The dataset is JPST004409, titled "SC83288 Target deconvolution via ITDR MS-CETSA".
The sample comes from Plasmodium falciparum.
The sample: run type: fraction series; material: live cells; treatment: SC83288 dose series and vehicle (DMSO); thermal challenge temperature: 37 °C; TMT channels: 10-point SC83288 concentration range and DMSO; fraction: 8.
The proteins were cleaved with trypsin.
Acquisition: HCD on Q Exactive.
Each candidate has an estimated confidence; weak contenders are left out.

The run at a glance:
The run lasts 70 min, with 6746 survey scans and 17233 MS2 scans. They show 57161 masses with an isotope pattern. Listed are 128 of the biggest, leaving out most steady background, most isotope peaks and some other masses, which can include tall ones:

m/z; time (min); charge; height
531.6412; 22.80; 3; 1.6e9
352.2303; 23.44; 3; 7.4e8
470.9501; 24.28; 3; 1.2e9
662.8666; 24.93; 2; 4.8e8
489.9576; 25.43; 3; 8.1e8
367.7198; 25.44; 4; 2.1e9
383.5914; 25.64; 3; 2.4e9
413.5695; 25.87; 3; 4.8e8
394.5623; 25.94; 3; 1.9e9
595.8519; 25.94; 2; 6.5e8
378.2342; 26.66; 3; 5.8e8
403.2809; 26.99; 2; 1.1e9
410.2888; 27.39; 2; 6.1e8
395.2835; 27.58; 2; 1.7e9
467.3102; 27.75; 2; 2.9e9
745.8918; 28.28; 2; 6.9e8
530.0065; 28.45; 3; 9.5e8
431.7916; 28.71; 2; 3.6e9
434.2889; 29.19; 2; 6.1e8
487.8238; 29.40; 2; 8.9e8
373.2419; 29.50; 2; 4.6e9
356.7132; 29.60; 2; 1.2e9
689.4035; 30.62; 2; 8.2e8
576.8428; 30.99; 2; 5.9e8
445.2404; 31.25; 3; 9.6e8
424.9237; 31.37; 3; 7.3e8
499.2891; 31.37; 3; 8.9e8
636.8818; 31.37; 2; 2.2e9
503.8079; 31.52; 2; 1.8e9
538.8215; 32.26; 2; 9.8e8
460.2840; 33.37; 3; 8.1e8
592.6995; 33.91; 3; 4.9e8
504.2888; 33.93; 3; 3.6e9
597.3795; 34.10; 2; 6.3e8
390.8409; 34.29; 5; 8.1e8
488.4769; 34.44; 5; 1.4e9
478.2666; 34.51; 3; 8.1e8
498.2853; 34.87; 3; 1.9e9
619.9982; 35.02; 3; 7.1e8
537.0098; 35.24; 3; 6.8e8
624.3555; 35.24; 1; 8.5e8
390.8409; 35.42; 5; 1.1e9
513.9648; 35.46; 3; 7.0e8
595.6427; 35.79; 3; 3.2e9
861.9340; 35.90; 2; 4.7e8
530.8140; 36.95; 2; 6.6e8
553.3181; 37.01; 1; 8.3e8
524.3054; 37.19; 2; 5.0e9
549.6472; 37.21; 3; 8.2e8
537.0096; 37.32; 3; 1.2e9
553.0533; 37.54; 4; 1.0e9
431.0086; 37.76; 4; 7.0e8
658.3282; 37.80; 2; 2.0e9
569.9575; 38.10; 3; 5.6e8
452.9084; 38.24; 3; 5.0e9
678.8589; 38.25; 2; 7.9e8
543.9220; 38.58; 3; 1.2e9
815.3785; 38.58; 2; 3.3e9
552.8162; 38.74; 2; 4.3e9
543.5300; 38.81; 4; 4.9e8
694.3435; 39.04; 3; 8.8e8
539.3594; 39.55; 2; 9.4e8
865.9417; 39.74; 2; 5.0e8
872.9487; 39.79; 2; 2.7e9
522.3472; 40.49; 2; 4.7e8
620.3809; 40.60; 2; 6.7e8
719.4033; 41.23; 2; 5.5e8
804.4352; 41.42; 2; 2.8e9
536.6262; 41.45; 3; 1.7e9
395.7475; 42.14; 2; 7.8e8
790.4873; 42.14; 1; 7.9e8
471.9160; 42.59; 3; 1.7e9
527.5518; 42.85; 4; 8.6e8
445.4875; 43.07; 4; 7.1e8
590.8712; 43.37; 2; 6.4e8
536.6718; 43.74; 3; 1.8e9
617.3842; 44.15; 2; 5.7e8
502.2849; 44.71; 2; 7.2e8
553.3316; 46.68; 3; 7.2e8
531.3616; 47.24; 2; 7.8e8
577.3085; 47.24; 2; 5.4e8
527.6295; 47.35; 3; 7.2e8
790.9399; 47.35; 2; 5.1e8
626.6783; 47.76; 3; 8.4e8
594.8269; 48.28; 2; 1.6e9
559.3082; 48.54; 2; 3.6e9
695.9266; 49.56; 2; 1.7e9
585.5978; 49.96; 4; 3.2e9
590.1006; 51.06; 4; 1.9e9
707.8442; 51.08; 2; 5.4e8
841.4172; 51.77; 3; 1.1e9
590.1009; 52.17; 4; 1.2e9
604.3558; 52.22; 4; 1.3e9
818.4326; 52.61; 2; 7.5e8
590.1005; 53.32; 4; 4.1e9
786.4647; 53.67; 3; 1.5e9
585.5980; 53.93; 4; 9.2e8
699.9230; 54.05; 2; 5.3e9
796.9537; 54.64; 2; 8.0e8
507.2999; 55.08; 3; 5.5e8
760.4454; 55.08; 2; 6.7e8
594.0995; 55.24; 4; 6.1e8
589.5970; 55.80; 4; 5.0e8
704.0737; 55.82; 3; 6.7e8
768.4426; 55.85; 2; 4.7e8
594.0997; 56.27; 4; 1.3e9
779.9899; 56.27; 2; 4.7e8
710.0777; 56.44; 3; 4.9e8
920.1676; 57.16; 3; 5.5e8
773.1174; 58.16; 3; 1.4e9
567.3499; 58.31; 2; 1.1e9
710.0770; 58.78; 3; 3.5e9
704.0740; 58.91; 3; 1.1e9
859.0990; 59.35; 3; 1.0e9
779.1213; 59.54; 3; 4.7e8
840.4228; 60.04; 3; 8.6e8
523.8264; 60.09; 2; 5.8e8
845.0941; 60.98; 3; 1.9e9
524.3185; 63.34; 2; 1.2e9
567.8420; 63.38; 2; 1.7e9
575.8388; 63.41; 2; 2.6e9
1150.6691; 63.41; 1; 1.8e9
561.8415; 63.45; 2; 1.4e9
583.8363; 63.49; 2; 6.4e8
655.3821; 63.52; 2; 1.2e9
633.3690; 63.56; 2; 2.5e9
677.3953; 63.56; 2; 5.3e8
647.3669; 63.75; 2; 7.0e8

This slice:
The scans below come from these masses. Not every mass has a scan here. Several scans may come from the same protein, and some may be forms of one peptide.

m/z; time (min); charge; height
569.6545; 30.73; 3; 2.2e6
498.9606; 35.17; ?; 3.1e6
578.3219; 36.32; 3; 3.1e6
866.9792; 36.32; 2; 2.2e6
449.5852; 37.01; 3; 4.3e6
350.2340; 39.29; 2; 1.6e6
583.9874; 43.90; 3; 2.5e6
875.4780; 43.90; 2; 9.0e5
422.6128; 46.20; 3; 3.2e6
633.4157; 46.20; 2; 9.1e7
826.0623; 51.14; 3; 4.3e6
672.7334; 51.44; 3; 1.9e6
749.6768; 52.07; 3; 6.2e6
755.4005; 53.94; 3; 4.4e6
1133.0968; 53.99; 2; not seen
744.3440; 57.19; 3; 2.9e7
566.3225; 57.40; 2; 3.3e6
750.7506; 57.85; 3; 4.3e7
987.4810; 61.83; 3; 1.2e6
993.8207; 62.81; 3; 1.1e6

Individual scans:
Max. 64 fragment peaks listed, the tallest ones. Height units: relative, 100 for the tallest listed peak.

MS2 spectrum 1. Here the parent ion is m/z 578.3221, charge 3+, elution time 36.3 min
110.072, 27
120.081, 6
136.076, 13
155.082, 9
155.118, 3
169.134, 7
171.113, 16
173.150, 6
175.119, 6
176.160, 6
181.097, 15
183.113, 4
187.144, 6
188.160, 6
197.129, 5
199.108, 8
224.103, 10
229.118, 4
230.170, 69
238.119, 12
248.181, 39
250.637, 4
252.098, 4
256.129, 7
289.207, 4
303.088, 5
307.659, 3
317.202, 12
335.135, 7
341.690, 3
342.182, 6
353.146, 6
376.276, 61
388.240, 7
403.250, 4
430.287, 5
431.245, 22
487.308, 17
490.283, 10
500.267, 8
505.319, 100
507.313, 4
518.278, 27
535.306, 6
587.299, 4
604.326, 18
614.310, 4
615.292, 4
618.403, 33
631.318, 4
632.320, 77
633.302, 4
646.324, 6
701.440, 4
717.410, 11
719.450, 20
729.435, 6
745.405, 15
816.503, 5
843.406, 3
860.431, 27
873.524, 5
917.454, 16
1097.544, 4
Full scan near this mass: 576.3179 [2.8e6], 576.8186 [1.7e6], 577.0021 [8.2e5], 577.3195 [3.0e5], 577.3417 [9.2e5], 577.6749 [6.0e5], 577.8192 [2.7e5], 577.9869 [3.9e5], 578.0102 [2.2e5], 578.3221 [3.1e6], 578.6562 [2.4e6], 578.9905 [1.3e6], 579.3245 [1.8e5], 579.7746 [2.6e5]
Rank 1: [TMT6plex]-SNSNIDGPTIEK[TMT6plex]
Posterior probability: 0.99
Identified fragments:
y1	376.276
y2	505.319
y3	618.403
y4	719.450
y5	816.503
y6	873.524
b1	317.202
b2	431.245
b3	518.278
b4	632.320
b5	745.405
b6	860.431
b7	917.454
y2-H2O	487.308
y4-H2O	701.440
b3-H2O	500.267
b4-H2O	614.310
b4-NH3	615.292
b6-NH3	843.406
b9-H2O	1097.544
a1	289.207
a2	403.250
a3	490.283
a4	604.326
a5	717.410
int GP	155.082
int PT-CO	171.113
int PT-H2O	181.097
int PT	199.108
int ID	229.118
int GPT-H2O	238.119
int GPT	256.129
tag ion	230.170

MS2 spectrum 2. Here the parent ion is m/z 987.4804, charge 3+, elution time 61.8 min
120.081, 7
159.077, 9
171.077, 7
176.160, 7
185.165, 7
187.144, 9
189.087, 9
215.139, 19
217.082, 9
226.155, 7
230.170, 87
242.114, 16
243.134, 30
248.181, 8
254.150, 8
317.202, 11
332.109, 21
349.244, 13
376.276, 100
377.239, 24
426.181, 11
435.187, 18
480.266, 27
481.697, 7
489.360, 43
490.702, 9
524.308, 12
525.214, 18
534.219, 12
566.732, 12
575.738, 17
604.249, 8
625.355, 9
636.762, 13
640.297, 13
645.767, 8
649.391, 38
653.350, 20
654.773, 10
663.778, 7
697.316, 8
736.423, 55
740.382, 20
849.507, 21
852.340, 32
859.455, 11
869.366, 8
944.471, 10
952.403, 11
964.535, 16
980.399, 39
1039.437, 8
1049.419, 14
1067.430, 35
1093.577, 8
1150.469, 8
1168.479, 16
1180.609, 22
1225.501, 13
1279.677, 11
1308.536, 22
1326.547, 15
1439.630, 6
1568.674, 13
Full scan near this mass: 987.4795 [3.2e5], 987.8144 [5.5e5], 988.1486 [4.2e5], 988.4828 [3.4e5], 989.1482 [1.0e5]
Rank 1: [TMT6plex]-SYC[Carbamidomethyl]NDQ[Ammonia-loss]STGTLEIVSEDLSC[Carbamidomethyl]LK[TMT6plex]
Posterior probability: 0.65
Other possibilities: [TMT6plex]-SYC[Carbamidomethyl]N[Ammonia-loss]DQSTGTLEIVSEDLSC[Carbamidomethyl]LK[TMT6plex] (confidence 0.10)
Same sequence; the site is what is uncertain.
Identified fragments for the leading candidate:
y1	376.276
y2	489.360
y3	649.391
y4	736.423
y5	849.507
y6	964.535
y7	1093.577
y8	1180.609
y9	1279.677
b1	317.202
b2	480.266
b3	640.297
b5	869.366
b6	980.399
b7	1067.430
b8	1168.479
b9	1225.501
b10	1326.547
b11	1439.630
b12	1568.674
b5-NH3	852.340
b7-H2O	1049.419
b8-H2O	1150.469
b10-H2O	1308.536
a6	952.403
a7	1039.437
int TG	159.077
int ST-H2O	171.077
int TL-CO	187.144
int ST	189.087
int TL	215.139
int SE	217.082
int LE	243.134
int SED	332.109
tag ion	230.170

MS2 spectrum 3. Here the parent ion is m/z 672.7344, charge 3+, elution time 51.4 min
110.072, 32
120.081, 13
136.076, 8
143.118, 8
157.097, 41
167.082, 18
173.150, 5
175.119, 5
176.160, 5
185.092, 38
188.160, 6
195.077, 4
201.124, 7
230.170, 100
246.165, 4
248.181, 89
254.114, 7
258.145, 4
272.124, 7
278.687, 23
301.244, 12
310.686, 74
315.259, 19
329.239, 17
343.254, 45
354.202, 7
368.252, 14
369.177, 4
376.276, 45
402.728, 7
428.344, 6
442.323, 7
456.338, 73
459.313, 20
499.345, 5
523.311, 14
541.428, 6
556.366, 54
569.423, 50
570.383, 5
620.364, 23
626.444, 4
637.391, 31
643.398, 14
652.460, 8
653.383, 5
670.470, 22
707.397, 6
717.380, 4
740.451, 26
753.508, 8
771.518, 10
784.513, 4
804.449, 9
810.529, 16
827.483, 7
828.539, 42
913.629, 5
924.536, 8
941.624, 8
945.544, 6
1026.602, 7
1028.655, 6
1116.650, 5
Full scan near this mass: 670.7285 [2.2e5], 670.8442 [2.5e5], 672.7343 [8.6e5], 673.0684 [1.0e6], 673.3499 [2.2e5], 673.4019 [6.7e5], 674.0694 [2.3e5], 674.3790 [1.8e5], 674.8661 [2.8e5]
Rank 1: [TMT6plex]-ILITTGISPSPSPM[Oxidation]K[TMT6plex]
Posterior probability: 0.99
Identified fragments:
y1	376.276
y2	523.311
y3	620.364
y3++	310.686
y4	707.397
y4++	354.202
y5	804.449
y5++	402.728
b1	343.254
b2	456.338
b3	569.423
b4	670.470
b5	771.518
b6	828.539
b7	941.624
b8	1028.655
y2-CH4SO	459.313
y3-CH4SO	556.366
y3-CH4SO++	278.687
y4-CH4SO	643.398
y5-CH4SO	740.451
y6-CH4SO	827.483
y7-CH4SO	924.536
b4-H2O	652.460
b5-H2O	753.508
b6-H2O	810.529
a1	315.259
a2	428.344
a3	541.428
a7	913.629
int SP-CO	157.097
int SP-H2O	167.082
int SP	185.092
int IS	201.124
int SPS-H2O	254.114
int GIS	258.145
int SPS	272.124
int SPSP	369.177
tag ion	230.170

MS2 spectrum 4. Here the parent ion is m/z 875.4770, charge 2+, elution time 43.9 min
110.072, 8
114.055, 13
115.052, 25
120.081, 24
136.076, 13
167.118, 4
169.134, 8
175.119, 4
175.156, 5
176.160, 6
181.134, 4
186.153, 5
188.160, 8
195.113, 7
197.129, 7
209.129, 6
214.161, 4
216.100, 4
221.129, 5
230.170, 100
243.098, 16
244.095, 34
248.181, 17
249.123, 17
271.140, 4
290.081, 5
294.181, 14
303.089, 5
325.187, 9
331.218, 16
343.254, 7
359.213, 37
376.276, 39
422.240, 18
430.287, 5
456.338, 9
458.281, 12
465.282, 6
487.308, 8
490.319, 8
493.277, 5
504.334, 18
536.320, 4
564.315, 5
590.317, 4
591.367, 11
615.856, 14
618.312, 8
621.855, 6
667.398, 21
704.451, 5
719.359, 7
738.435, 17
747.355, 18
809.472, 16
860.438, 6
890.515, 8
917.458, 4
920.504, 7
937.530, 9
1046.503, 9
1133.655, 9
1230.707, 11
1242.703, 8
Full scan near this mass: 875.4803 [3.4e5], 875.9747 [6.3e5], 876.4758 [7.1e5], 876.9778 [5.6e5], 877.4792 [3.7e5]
Rank 1: [TMT6plex]-EVC[Carbamidomethyl]EIGEITNK[TMT6plex]
Posterior probability: 0.99
Identified fragments:
y1	376.276
y2	490.319
y3	591.367
y4	704.451
y6	890.515
b1	359.213
b2	458.281
b3	618.312
b4	747.355
b5	860.438
b6	917.458
b7	1046.503
a1	331.218
a2	430.287
a3	590.317
a4	719.359
tag ion	230.170

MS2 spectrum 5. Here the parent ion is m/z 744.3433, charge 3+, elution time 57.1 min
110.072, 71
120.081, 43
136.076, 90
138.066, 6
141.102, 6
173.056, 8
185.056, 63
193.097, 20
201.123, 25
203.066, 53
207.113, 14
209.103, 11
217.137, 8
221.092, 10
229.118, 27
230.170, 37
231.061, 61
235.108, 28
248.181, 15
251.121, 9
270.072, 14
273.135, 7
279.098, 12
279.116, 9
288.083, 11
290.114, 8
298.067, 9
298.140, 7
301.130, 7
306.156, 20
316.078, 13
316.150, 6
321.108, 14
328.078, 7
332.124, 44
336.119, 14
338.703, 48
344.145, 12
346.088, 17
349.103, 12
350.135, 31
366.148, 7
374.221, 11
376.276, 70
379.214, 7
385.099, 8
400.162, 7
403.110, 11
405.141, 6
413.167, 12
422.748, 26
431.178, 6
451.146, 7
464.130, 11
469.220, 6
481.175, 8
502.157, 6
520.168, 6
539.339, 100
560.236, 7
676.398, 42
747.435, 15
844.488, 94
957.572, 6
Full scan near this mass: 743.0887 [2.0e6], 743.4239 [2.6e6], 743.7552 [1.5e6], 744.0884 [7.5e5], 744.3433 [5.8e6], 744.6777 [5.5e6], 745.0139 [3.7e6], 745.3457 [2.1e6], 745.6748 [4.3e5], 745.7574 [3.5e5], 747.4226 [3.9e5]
Rank 1: DDDGYDLDSFMIPAHYK[TMT6plex]
Posterior probability: 0.99
Identified fragments:
y1	376.276
y2	539.339
y3	676.398
y3++	338.703
y4	747.435
y4++	374.221
y5	844.488
y5++	422.748
y6	957.572
b2	231.061
b3	346.088
b4	403.110
b3-H2O	328.078
b4-H2O	385.099
a2	203.066
int DG	173.056
int GY-CO	193.097
int DL-CO	201.123
int SF-CO	207.113
int AH	209.103
int GY	221.092
int DL	229.118
int SF	235.108
int FM-CO	251.121
int HY-CO	273.135
int YD	279.098
int FM	279.116
int DDG	288.083
int LDS-H2O	298.140
int HY	301.130
int PAH	306.156
int LDS	316.150
int DSF-H2O	332.124
int DGY	336.119
int DLD	344.145
int DSF	350.135
int SFM	366.148
int DLDS	431.178
int DDGY	451.146
int PAHY	469.220
int DSFM	481.175
immonium H	110.072
immonium F	120.081
immonium Y	136.076
tag ion	230.170

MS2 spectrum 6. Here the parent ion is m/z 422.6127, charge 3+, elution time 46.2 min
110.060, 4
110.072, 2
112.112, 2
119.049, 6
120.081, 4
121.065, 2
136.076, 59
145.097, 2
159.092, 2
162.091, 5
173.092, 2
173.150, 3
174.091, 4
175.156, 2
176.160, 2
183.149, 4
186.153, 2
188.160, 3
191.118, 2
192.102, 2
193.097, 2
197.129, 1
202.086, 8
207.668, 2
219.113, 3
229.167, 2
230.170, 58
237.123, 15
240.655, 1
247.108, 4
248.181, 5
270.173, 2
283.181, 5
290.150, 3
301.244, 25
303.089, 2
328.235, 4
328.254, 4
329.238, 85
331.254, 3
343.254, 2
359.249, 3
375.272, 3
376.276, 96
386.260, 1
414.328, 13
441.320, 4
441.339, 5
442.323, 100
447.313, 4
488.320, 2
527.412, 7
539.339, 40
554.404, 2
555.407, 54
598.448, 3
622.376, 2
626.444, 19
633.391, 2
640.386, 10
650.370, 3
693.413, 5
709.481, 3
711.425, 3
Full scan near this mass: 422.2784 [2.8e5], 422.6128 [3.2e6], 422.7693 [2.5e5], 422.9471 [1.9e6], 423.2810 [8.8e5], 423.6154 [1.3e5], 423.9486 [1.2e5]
Rank 1: [TMT6plex]-VILATYK[TMT6plex]
Posterior probability: 0.99
Identified fragments:
y1	376.276
y2	539.339
y2++	270.173
y3	640.386
y4	711.425
b1	329.238
b2	442.323
b3	555.407
b4	626.444
y1-NH3	359.249
y3-H2O	622.376
y4-H2O	693.413
b5-H2O	709.481
a1	301.244
a2	414.328
a3	527.412
a4	598.448
int AT-CO	145.097
int AT	173.092
immonium Y	136.076
tag ion	230.170

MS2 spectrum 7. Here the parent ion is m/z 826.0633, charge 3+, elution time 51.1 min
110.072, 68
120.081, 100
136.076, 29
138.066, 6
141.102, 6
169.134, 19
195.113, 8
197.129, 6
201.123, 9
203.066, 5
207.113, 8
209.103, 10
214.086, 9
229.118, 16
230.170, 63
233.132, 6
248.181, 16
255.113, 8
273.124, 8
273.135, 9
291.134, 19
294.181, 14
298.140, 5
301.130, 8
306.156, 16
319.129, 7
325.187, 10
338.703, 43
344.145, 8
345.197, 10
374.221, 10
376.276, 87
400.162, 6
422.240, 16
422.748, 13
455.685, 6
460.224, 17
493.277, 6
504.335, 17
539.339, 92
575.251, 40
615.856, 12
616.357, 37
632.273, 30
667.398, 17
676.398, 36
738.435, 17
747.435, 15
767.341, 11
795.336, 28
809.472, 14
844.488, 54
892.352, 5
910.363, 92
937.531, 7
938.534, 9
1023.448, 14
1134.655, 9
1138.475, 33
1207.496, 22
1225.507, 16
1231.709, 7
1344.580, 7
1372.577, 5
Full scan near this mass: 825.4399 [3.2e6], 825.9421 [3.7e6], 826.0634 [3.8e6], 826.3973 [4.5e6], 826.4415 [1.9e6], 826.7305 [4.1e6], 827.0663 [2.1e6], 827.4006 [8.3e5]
Against scan 5, the neutral mass is about 245.16 Da heavier. The peaks in common include scan 5's y1, y2, y3, y3++, y4, y4++, y5 and y5++.
Rank 1: [TMT6plex]-DDDGYDLDSFM[Oxidation]IPAHYK[TMT6plex]
Posterior probability: 0.99
Identified fragments:
y1	376.276
y2	539.339
y3	676.398
y3++	338.703
y4	747.435
y4++	374.221
y5	844.488
y5++	422.748
b1	345.197
b2	460.224
b3	575.251
b4	632.273
b5	795.336
b6	910.363
b7	1023.448
b8	1138.475
b9	1225.507
b10	1372.577
b6-H2O	892.352
b9-H2O	1207.496
a5	767.341
a10	1344.580
int DL-CO	201.123
int DS	203.066
int AH	209.103
int DL	229.118
int HY-CO	273.135
int HY	301.130
int PAH	306.156
int DLD	344.145
immonium H	110.072
immonium F	120.081
immonium Y	136.076
tag ion	230.170

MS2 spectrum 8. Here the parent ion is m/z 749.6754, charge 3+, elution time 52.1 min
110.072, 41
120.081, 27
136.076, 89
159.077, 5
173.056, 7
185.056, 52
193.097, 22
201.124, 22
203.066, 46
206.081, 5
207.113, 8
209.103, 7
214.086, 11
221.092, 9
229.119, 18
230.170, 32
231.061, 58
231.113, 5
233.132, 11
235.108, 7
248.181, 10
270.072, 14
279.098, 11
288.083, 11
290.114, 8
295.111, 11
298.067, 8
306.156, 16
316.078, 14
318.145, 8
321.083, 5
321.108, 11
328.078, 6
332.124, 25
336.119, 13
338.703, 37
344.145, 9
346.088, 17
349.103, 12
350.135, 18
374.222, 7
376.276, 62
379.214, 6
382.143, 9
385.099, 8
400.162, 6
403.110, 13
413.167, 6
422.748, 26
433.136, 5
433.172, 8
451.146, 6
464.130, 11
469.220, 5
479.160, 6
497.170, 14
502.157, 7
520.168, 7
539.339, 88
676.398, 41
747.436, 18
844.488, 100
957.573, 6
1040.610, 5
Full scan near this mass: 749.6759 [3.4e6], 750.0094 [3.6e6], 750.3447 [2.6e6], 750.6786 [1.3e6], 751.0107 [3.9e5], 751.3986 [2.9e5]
Against scan 7, the neutral mass is about 229.16 Da lighter. Recurring here: scan 7's y1, y2, y3, y3++, y4, y4++, y5 and y5++. Shifted by that mass: that scan's b2 to 231.061, b3 to 346.088, b4 to 403.110.
Rank 1: DDDGYDLDSFM[Oxidation]IPAHYK[TMT6plex]
Posterior probability: 0.99
Identified fragments:
y1	376.276
y2	539.339
y3	676.398
y3++	338.703
y4	747.436
y4++	374.222
y5	844.488
y5++	422.748
y6	957.573
b2	231.061
b3	346.088
b4	403.110
y7-CH4SO	1040.610
b3-H2O	328.078
b4-H2O	385.099
a2	203.066
int DG	173.056
int GY-CO	193.097
int DL-CO	201.124
int SF-CO	207.113
int AH	209.103
int GY	221.092
int DL	229.119
int SF	235.108
int YD	279.098
int DDG	288.083
int FM[Oxidation]	295.111
int PAH	306.156
int DSF-H2O	332.124
int DGY	336.119
int DLD	344.145
int DSF	350.135
int SFM[Oxidation]	382.143
int DDGY	451.146
int PAHY	469.220
int DSFM[Oxidation]	497.170
immonium H	110.072
immonium F	120.081
immonium Y	136.076
tag ion	230.170

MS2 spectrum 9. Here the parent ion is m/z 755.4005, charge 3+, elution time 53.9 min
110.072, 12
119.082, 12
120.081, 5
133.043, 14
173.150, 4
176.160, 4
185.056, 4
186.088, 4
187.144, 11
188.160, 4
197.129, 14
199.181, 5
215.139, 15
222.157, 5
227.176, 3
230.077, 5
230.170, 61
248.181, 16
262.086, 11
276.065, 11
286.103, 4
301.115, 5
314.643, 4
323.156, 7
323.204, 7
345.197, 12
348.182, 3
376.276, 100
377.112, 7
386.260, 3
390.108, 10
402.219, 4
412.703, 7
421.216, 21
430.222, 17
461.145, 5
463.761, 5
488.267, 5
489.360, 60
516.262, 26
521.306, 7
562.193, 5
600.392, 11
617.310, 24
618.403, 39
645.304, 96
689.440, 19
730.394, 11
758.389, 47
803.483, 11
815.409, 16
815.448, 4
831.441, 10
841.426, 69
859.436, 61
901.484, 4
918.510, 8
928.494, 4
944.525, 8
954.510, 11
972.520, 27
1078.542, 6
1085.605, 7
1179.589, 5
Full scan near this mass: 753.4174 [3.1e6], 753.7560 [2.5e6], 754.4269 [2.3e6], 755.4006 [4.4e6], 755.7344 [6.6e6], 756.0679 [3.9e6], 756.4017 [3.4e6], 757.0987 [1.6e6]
Rank 1: [TMT6plex]-DGNELTLLTC[Carbamidomethyl]DNAEIK[TMT6plex]
Posterior probability: 0.99
Identified fragments:
y1	376.276
y2	489.360
y3	618.403
y4	689.440
y5	803.483
y6	918.510
y7	1078.542
y8	1179.589
b1	345.197
b2	402.219
b3	516.262
b4	645.304
b5	758.389
b6	859.436
b7	972.520
b8	1085.605
y3-H2O	600.392
y6-NH3	901.484
b6-H2O	841.426
b7-H2O	954.510
a3	488.267
a4	617.310
a5	730.394
a6	831.441
a7	944.525
int NA	186.088
int LT-CO	187.144
int LT-H2O	197.129
int LL-CO	199.181
int LT	215.139
int LL	227.176
int DN	230.077
int TC[Carbamidomethyl]	262.086
int C[Carbamidomethyl]D	276.065
int GNE	301.115
int TC[Carbamidomethyl]D	377.112
int C[Carbamidomethyl]DN	390.108
int C[Carbamidomethyl]DNA	461.145
immonium C(cam)	133.043
tag ion	230.170

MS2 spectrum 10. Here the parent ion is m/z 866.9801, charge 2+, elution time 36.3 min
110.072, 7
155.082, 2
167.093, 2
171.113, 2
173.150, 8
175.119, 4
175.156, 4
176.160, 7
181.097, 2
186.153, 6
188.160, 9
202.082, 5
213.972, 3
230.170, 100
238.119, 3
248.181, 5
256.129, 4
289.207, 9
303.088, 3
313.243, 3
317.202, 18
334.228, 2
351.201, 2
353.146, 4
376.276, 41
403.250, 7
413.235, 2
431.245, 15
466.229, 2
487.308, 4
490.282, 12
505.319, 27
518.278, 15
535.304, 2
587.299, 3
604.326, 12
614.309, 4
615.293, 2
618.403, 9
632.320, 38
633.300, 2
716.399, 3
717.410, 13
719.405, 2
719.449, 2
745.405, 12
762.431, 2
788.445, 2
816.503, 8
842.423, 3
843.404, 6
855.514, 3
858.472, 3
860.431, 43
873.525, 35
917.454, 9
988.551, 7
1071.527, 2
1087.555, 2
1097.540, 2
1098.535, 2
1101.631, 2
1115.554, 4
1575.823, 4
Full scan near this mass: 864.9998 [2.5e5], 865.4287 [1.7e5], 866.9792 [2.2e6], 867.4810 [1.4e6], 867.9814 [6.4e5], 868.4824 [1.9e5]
The same neutral mass as scan 1, at another charge and at about the same time. Recurring here: scan 1's b6, b7, y1, y2, y3, y4, y5 and y6.
Rank 1: [TMT6plex]-SNSNIDGPTIEK[TMT6plex]
Posterior probability: 0.99
Identified fragments:
y1	376.276
y2	505.319
y3	618.403
y4	719.449
y5	816.503
y6	873.525
y7	988.551
y8	1101.631
b1	317.202
b2	431.245
b3	518.278
b4	632.320
b5	745.405
b6	860.431
b7	917.454
b9	1115.554
y2-H2O	487.308
y6-H2O	855.514
b2-H2O	413.235
b4-H2O	614.309
b4-NH3	615.293
b6-H2O	842.423
b6-NH3	843.404
b9-H2O	1097.540
b9-NH3	1098.535
a1	289.207
a2	403.250
a3	490.282
a4	604.326
a5	717.410
a9	1087.555
precursor-NH3++	858.472
int GP	155.082
int NS	202.082
int GPT-H2O	238.119
int GPT	256.129
tag ion	230.170

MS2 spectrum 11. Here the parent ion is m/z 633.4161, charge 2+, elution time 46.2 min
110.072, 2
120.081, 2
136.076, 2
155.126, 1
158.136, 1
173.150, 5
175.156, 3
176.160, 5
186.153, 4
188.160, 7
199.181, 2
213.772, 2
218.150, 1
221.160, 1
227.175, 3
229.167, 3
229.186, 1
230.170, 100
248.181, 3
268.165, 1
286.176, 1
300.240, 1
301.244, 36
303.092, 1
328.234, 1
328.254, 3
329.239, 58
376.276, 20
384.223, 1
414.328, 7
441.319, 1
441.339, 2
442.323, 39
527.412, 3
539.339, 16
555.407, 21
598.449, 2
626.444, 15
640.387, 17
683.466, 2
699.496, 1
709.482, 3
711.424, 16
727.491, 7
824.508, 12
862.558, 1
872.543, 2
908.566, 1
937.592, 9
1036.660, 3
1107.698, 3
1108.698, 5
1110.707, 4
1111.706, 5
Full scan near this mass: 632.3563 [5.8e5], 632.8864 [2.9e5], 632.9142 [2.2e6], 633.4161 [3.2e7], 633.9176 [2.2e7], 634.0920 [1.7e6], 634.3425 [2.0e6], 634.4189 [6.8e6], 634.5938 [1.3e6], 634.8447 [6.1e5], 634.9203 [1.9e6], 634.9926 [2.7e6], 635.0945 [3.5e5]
The same neutral mass as scan 6, in a different charge state and at about the same time. The peaks in common include that scan's b1, b2, b3, b4, y1, y2, y3 and y4.
Rank 1: [TMT6plex]-VILATYK[TMT6plex]
Posterior probability: 0.99
Identified fragments:
y1	376.276
y2	539.339
y3	640.387
y4	711.424
y5	824.508
y6	937.592
b1	329.239
b2	442.323
b3	555.407
b4	626.444
b5	727.491
b5-H2O	709.482
b6-H2O	872.543
a1	301.244
a2	414.328
a3	527.412
a4	598.449
a5	699.496
int IL-CO	199.181
int IL	227.175
int LAT-H2O	268.165
int LAT	286.176
immonium Y	136.076
tag ion	230.170

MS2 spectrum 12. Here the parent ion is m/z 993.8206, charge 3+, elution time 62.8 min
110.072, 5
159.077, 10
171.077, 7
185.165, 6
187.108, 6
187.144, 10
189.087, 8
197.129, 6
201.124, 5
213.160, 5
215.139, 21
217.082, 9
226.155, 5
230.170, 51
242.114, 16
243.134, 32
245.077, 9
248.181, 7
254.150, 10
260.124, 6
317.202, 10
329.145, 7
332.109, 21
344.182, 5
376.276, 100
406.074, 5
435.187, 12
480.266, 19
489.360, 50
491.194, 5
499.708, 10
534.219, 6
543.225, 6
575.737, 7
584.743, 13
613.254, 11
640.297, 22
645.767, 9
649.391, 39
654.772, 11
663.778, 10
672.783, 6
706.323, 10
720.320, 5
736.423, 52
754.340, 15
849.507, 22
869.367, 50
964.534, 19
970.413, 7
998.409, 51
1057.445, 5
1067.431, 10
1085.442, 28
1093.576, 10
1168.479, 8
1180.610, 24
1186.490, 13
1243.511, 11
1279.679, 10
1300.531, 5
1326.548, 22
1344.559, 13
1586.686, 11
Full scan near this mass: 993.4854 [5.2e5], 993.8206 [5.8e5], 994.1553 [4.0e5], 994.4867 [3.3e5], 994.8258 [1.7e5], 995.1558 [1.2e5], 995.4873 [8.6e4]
Rank 1: [TMT6plex]-SYC[Carbamidomethyl]NDQ[Deamidated]STGTLEIVSEDLSC[Carbamidomethyl]LK[TMT6plex] with an M+1 precursor
Posterior probability: 0.90
Identified fragments:
y1	376.276
y2	489.360
y3	649.391
y4	736.423
y5	849.507
y6	964.534
y7	1093.576
y8	1180.610
y9	1279.679
b1	317.202
b2	480.266
b3	640.297
b4	754.340
b5	869.367
b6	998.409
b7	1085.442
b8	1186.490
b9	1243.511
b10	1344.559
b12	1586.686
b7-H2O	1067.431
b8-H2O	1168.479
b10-H2O	1326.548
a6	970.413
a7	1057.445
int TG	159.077
int ST-H2O	171.077
int IV-CO	185.165
int VS	187.108
int TL-CO	187.144
int ST	189.087
int TL-H2O	197.129
int LS	201.124
int IV	213.160
int TL	215.139
int Q[Deamidated]S	217.082
int TGT-H2O	242.114
int LE	243.134
int DQ[Deamidated]	245.077
int TGT	260.124
int DQ[Deamidated]S	332.109
int TLE	344.182
tag ion	230.170

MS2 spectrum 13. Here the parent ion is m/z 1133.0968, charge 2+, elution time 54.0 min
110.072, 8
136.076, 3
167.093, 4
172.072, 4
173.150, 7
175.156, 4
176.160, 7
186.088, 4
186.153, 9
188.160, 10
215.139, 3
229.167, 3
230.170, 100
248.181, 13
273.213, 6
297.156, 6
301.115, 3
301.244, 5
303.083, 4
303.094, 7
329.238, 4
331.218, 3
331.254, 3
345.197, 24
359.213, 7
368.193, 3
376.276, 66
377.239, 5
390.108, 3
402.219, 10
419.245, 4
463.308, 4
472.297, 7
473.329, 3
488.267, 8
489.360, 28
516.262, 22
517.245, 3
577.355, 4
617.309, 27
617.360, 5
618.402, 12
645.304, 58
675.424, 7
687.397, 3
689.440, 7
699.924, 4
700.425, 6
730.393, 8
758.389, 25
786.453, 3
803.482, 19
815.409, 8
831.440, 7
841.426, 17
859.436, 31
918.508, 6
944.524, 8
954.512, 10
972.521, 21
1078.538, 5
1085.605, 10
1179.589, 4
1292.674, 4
Rank 1: [TMT6plex]-DGNELTLLTC[Carbamidomethyl]DNAEIK[TMT6plex] with an M+1 precursor
Posterior probability: 0.99
Identified fragments:
y1	376.276
y2	489.360
y3	618.402
y4	689.440
y5	803.482
y6	918.508
y7	1078.538
y8	1179.589
y9	1292.674
b1	345.197
b2	402.219
b3	516.262
b4	645.304
b5	758.389
b6	859.436
b7	972.521
b8	1085.605
y5-NH3	786.453
b6-H2O	841.426
b7-H2O	954.512
a3	488.267
a4	617.309
a5	730.393
a6	831.440
a7	944.524
int GN	172.072
int NA	186.088
int LT	215.139
int GNE	301.115
int C[Carbamidomethyl]DN	390.108
tag ion	230.170

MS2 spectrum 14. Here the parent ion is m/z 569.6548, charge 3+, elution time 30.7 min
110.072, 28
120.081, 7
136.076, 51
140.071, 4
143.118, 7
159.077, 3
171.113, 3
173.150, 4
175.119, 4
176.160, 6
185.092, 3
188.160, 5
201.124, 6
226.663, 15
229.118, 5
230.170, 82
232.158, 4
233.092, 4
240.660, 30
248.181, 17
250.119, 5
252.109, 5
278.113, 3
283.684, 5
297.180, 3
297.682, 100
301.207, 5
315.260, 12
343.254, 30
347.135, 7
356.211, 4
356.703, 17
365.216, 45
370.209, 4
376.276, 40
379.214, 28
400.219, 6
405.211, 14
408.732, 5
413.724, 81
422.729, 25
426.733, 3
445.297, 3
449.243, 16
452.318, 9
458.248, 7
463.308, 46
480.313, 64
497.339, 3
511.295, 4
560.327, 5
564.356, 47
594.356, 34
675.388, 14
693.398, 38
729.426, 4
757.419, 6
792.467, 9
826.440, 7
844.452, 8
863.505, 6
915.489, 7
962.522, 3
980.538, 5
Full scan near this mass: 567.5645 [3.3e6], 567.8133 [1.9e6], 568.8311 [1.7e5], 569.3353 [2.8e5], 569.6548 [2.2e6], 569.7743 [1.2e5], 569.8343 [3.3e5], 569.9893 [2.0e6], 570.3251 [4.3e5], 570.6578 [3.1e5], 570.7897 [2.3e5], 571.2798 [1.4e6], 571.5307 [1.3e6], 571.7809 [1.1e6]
Rank 1: [TMT6plex]-IHNYSAVETSK[TMT6plex]
Posterior probability: 0.99
Identified fragments:
y1	376.276
y2	463.308
y2++	232.158
y3	564.356
y4	693.398
y5	792.467
y6	863.505
b1	343.254
b2	480.313
b2++	240.660
b3	594.356
b3++	297.682
b4	757.419
b4++	379.214
b5	844.452
b5++	422.729
b6	915.489
b6++	458.248
y2-H2O	445.297
y4-H2O	675.388
b4-H2O++	370.209
b5-H2O	826.440
b5-H2O++	413.724
b6-H2O++	449.243
a1	315.260
a2	452.318
a4	729.426
int AV-CO	143.118
int SA	159.077
int AV	171.113
int VE-CO	201.124
int VE	229.118
int NY-CO	250.119
int HN	252.109
int NY	278.113
immonium H	110.072
immonium Y	136.076
tag ion	230.170

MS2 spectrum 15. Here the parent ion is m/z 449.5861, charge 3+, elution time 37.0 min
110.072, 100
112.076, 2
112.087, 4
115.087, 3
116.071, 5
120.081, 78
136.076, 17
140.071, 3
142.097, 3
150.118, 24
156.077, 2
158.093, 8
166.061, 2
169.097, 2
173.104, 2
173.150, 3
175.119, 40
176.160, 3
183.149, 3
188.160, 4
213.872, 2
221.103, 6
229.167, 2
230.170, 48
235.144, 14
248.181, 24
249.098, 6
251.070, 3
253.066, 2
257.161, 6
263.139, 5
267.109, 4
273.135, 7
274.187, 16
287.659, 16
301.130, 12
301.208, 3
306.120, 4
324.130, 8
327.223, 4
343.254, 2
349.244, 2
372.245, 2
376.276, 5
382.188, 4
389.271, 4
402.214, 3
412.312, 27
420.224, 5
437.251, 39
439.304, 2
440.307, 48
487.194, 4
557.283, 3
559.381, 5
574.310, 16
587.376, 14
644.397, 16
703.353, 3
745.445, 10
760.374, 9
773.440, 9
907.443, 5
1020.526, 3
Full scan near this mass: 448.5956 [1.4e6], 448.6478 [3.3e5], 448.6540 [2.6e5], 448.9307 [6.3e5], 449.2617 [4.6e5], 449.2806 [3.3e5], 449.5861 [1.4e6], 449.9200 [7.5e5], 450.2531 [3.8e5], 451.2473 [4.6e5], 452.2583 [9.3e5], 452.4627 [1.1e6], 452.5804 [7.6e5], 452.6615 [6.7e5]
Rank 1: [TMT6plex]-PLFGEHYVR
Posterior probability: 0.99
Identified fragments:
y1	175.119
y2	274.187
y3	437.251
y4	574.310
y4++	287.659
y5	703.353
y6	760.374
y7	907.443
y8	1020.526
b1	327.223
b2	440.307
b3	587.376
b4	644.397
b5	773.440
y1-NH3	158.093
y2-NH3	257.161
y3-NH3	420.224
y4-NH3	557.283
a2	412.312
a3	559.381
a5	745.445
int YV-CO	235.144
int EH-H2O	249.098
int YV	263.139
int EH	267.109
int HY-CO	273.135
int HY	301.130
int GEH-H2O	306.120
int GEH	324.130
int GEHY	487.194
immonium H	110.072
immonium R-NH3	112.087
immonium F	120.081
immonium Y	136.076
tag ion	230.170

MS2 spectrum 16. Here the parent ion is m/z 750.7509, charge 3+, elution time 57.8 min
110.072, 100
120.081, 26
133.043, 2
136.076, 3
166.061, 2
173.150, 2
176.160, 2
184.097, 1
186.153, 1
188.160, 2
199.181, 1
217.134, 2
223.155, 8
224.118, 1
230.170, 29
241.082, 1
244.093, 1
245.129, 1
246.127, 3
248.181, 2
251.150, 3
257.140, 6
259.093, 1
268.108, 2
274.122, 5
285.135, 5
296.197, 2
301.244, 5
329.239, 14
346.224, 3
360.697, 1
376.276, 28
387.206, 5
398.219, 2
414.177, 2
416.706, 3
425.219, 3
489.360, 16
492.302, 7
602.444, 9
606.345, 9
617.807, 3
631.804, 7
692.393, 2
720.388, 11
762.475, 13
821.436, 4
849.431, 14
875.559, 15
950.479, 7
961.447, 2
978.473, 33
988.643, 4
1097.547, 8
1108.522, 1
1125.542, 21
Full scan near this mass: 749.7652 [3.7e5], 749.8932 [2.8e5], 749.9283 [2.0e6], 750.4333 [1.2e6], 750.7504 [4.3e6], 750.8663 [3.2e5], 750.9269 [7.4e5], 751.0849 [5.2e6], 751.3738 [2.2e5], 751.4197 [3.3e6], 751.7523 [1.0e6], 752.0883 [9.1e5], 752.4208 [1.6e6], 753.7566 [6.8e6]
Rank 1: [TMT6plex]-VYNNEEFHILC[Carbamidomethyl]LLK[TMT6plex]
Posterior probability: 0.99
Identified fragments:
y1	376.276
y2	489.360
y3	602.444
y4	762.475
y5	875.559
y6	988.643
b1	329.239
b2	492.302
b3	606.345
b4	720.388
b5	849.431
b6	978.473
b7	1125.542
b8++	631.804
b6-NH3	961.447
b7-NH3	1108.522
a1	301.244
a4	692.393
a5	821.436
a6	950.479
a7	1097.547
int HI-CO	223.155
int EE-H2O	241.082
int NE	244.093
int LC[Carbamidomethyl]-CO	246.127
int HI	251.150
int FH-CO	257.140
int EE	259.093
int LC[Carbamidomethyl]	274.122
int FH	285.135
int ILC[Carbamidomethyl]	387.206
int FHI	398.219
int EFH	414.177
immonium H	110.072
immonium F	120.081
immonium C(cam)	133.043
immonium Y	136.076
tag ion	230.170

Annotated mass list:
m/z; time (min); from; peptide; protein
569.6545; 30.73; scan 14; [TMT6plex]-IHNYSAVETSK[TMT6plex]; Hypoxanthine phosphoribosyltransferase (Q8IJS1)
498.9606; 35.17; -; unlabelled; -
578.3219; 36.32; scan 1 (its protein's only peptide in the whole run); [TMT6plex]-SNSNIDGPTIEK[TMT6plex]; Protein FAM136A (O96217) (rests on one peptide)
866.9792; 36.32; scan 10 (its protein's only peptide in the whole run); [TMT6plex]-SNSNIDGPTIEK[TMT6plex]; Protein FAM136A (O96217) (rests on one peptide)
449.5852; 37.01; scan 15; [TMT6plex]-PLFGEHYVR; Hypoxanthine phosphoribosyltransferase (Q8IJS1)
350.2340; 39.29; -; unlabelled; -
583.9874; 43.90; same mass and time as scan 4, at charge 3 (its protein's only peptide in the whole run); [TMT6plex]-EVC[Carbamidomethyl]EIGEITNK[TMT6plex]; Exosome complex component RRP4 (Q9U0I4) (rests on one peptide)
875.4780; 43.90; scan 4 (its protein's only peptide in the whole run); [TMT6plex]-EVC[Carbamidomethyl]EIGEITNK[TMT6plex]; Exosome complex component RRP4 (Q9U0I4) (rests on one peptide)
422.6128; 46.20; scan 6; [TMT6plex]-VILATYK[TMT6plex]; PfPKA
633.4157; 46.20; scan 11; [TMT6plex]-VILATYK[TMT6plex]; PfPKA
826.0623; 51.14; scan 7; [TMT6plex]-DDDGYDLDSFM[Oxidation]IPAHYK[TMT6plex]; Hypoxanthine phosphoribosyltransferase (Q8IJS1)
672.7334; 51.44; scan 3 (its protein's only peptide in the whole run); [TMT6plex]-ILITTGISPSPSPM[Oxidation]K[TMT6plex]; Apoptosis-inducing factor, putative (Q8IBP8) (rests on one peptide)
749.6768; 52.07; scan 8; DDDGYDLDSFM[Oxidation]IPAHYK[TMT6plex]; Hypoxanthine phosphoribosyltransferase (Q8IJS1)
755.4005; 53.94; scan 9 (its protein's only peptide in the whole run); [TMT6plex]-DGNELTLLTC[Carbamidomethyl]DNAEIK[TMT6plex]; Replication factor A protein 3, putative (C6S3I6) (rests on one peptide)
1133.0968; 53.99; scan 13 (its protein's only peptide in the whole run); [TMT6plex]-DGNELTLLTC[Carbamidomethyl]DNAEIK[TMT6plex] with an M+1 precursor; Replication factor A protein 3, putative (C6S3I6) (rests on one peptide)
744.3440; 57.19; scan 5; DDDGYDLDSFMIPAHYK[TMT6plex]; Hypoxanthine phosphoribosyltransferase (Q8IJS1)
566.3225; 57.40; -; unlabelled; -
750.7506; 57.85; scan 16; [TMT6plex]-VYNNEEFHILC[Carbamidomethyl]LLK[TMT6plex]; Hypoxanthine phosphoribosyltransferase (Q8IJS1)
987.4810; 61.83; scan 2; [TMT6plex]-SYC[Carbamidomethyl]NDQ[Ammonia-loss]STGTLEIVSEDLSC[Carbamidomethyl]LK[TMT6plex] (uncertain); Hypoxanthine phosphoribosyltransferase (Q8IJS1), if the peptide is right
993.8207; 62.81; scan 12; [TMT6plex]-SYC[Carbamidomethyl]NDQ[Deamidated]STGTLEIVSEDLSC[Carbamidomethyl]LK[TMT6plex] with an M+1 precursor; Hypoxanthine phosphoribosyltransferase (Q8IJS1)

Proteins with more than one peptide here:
- Scans 5, 7, 8, 12, 14, 15 and 16: 5 peptides of Hypoxanthine phosphoribosyltransferase (PF3D7_1012400, Q8IJS1). These scans cover residues 21-37, 64-77, 93-112 and 115-136 of its 231 residues. Scan 2 may belong here too.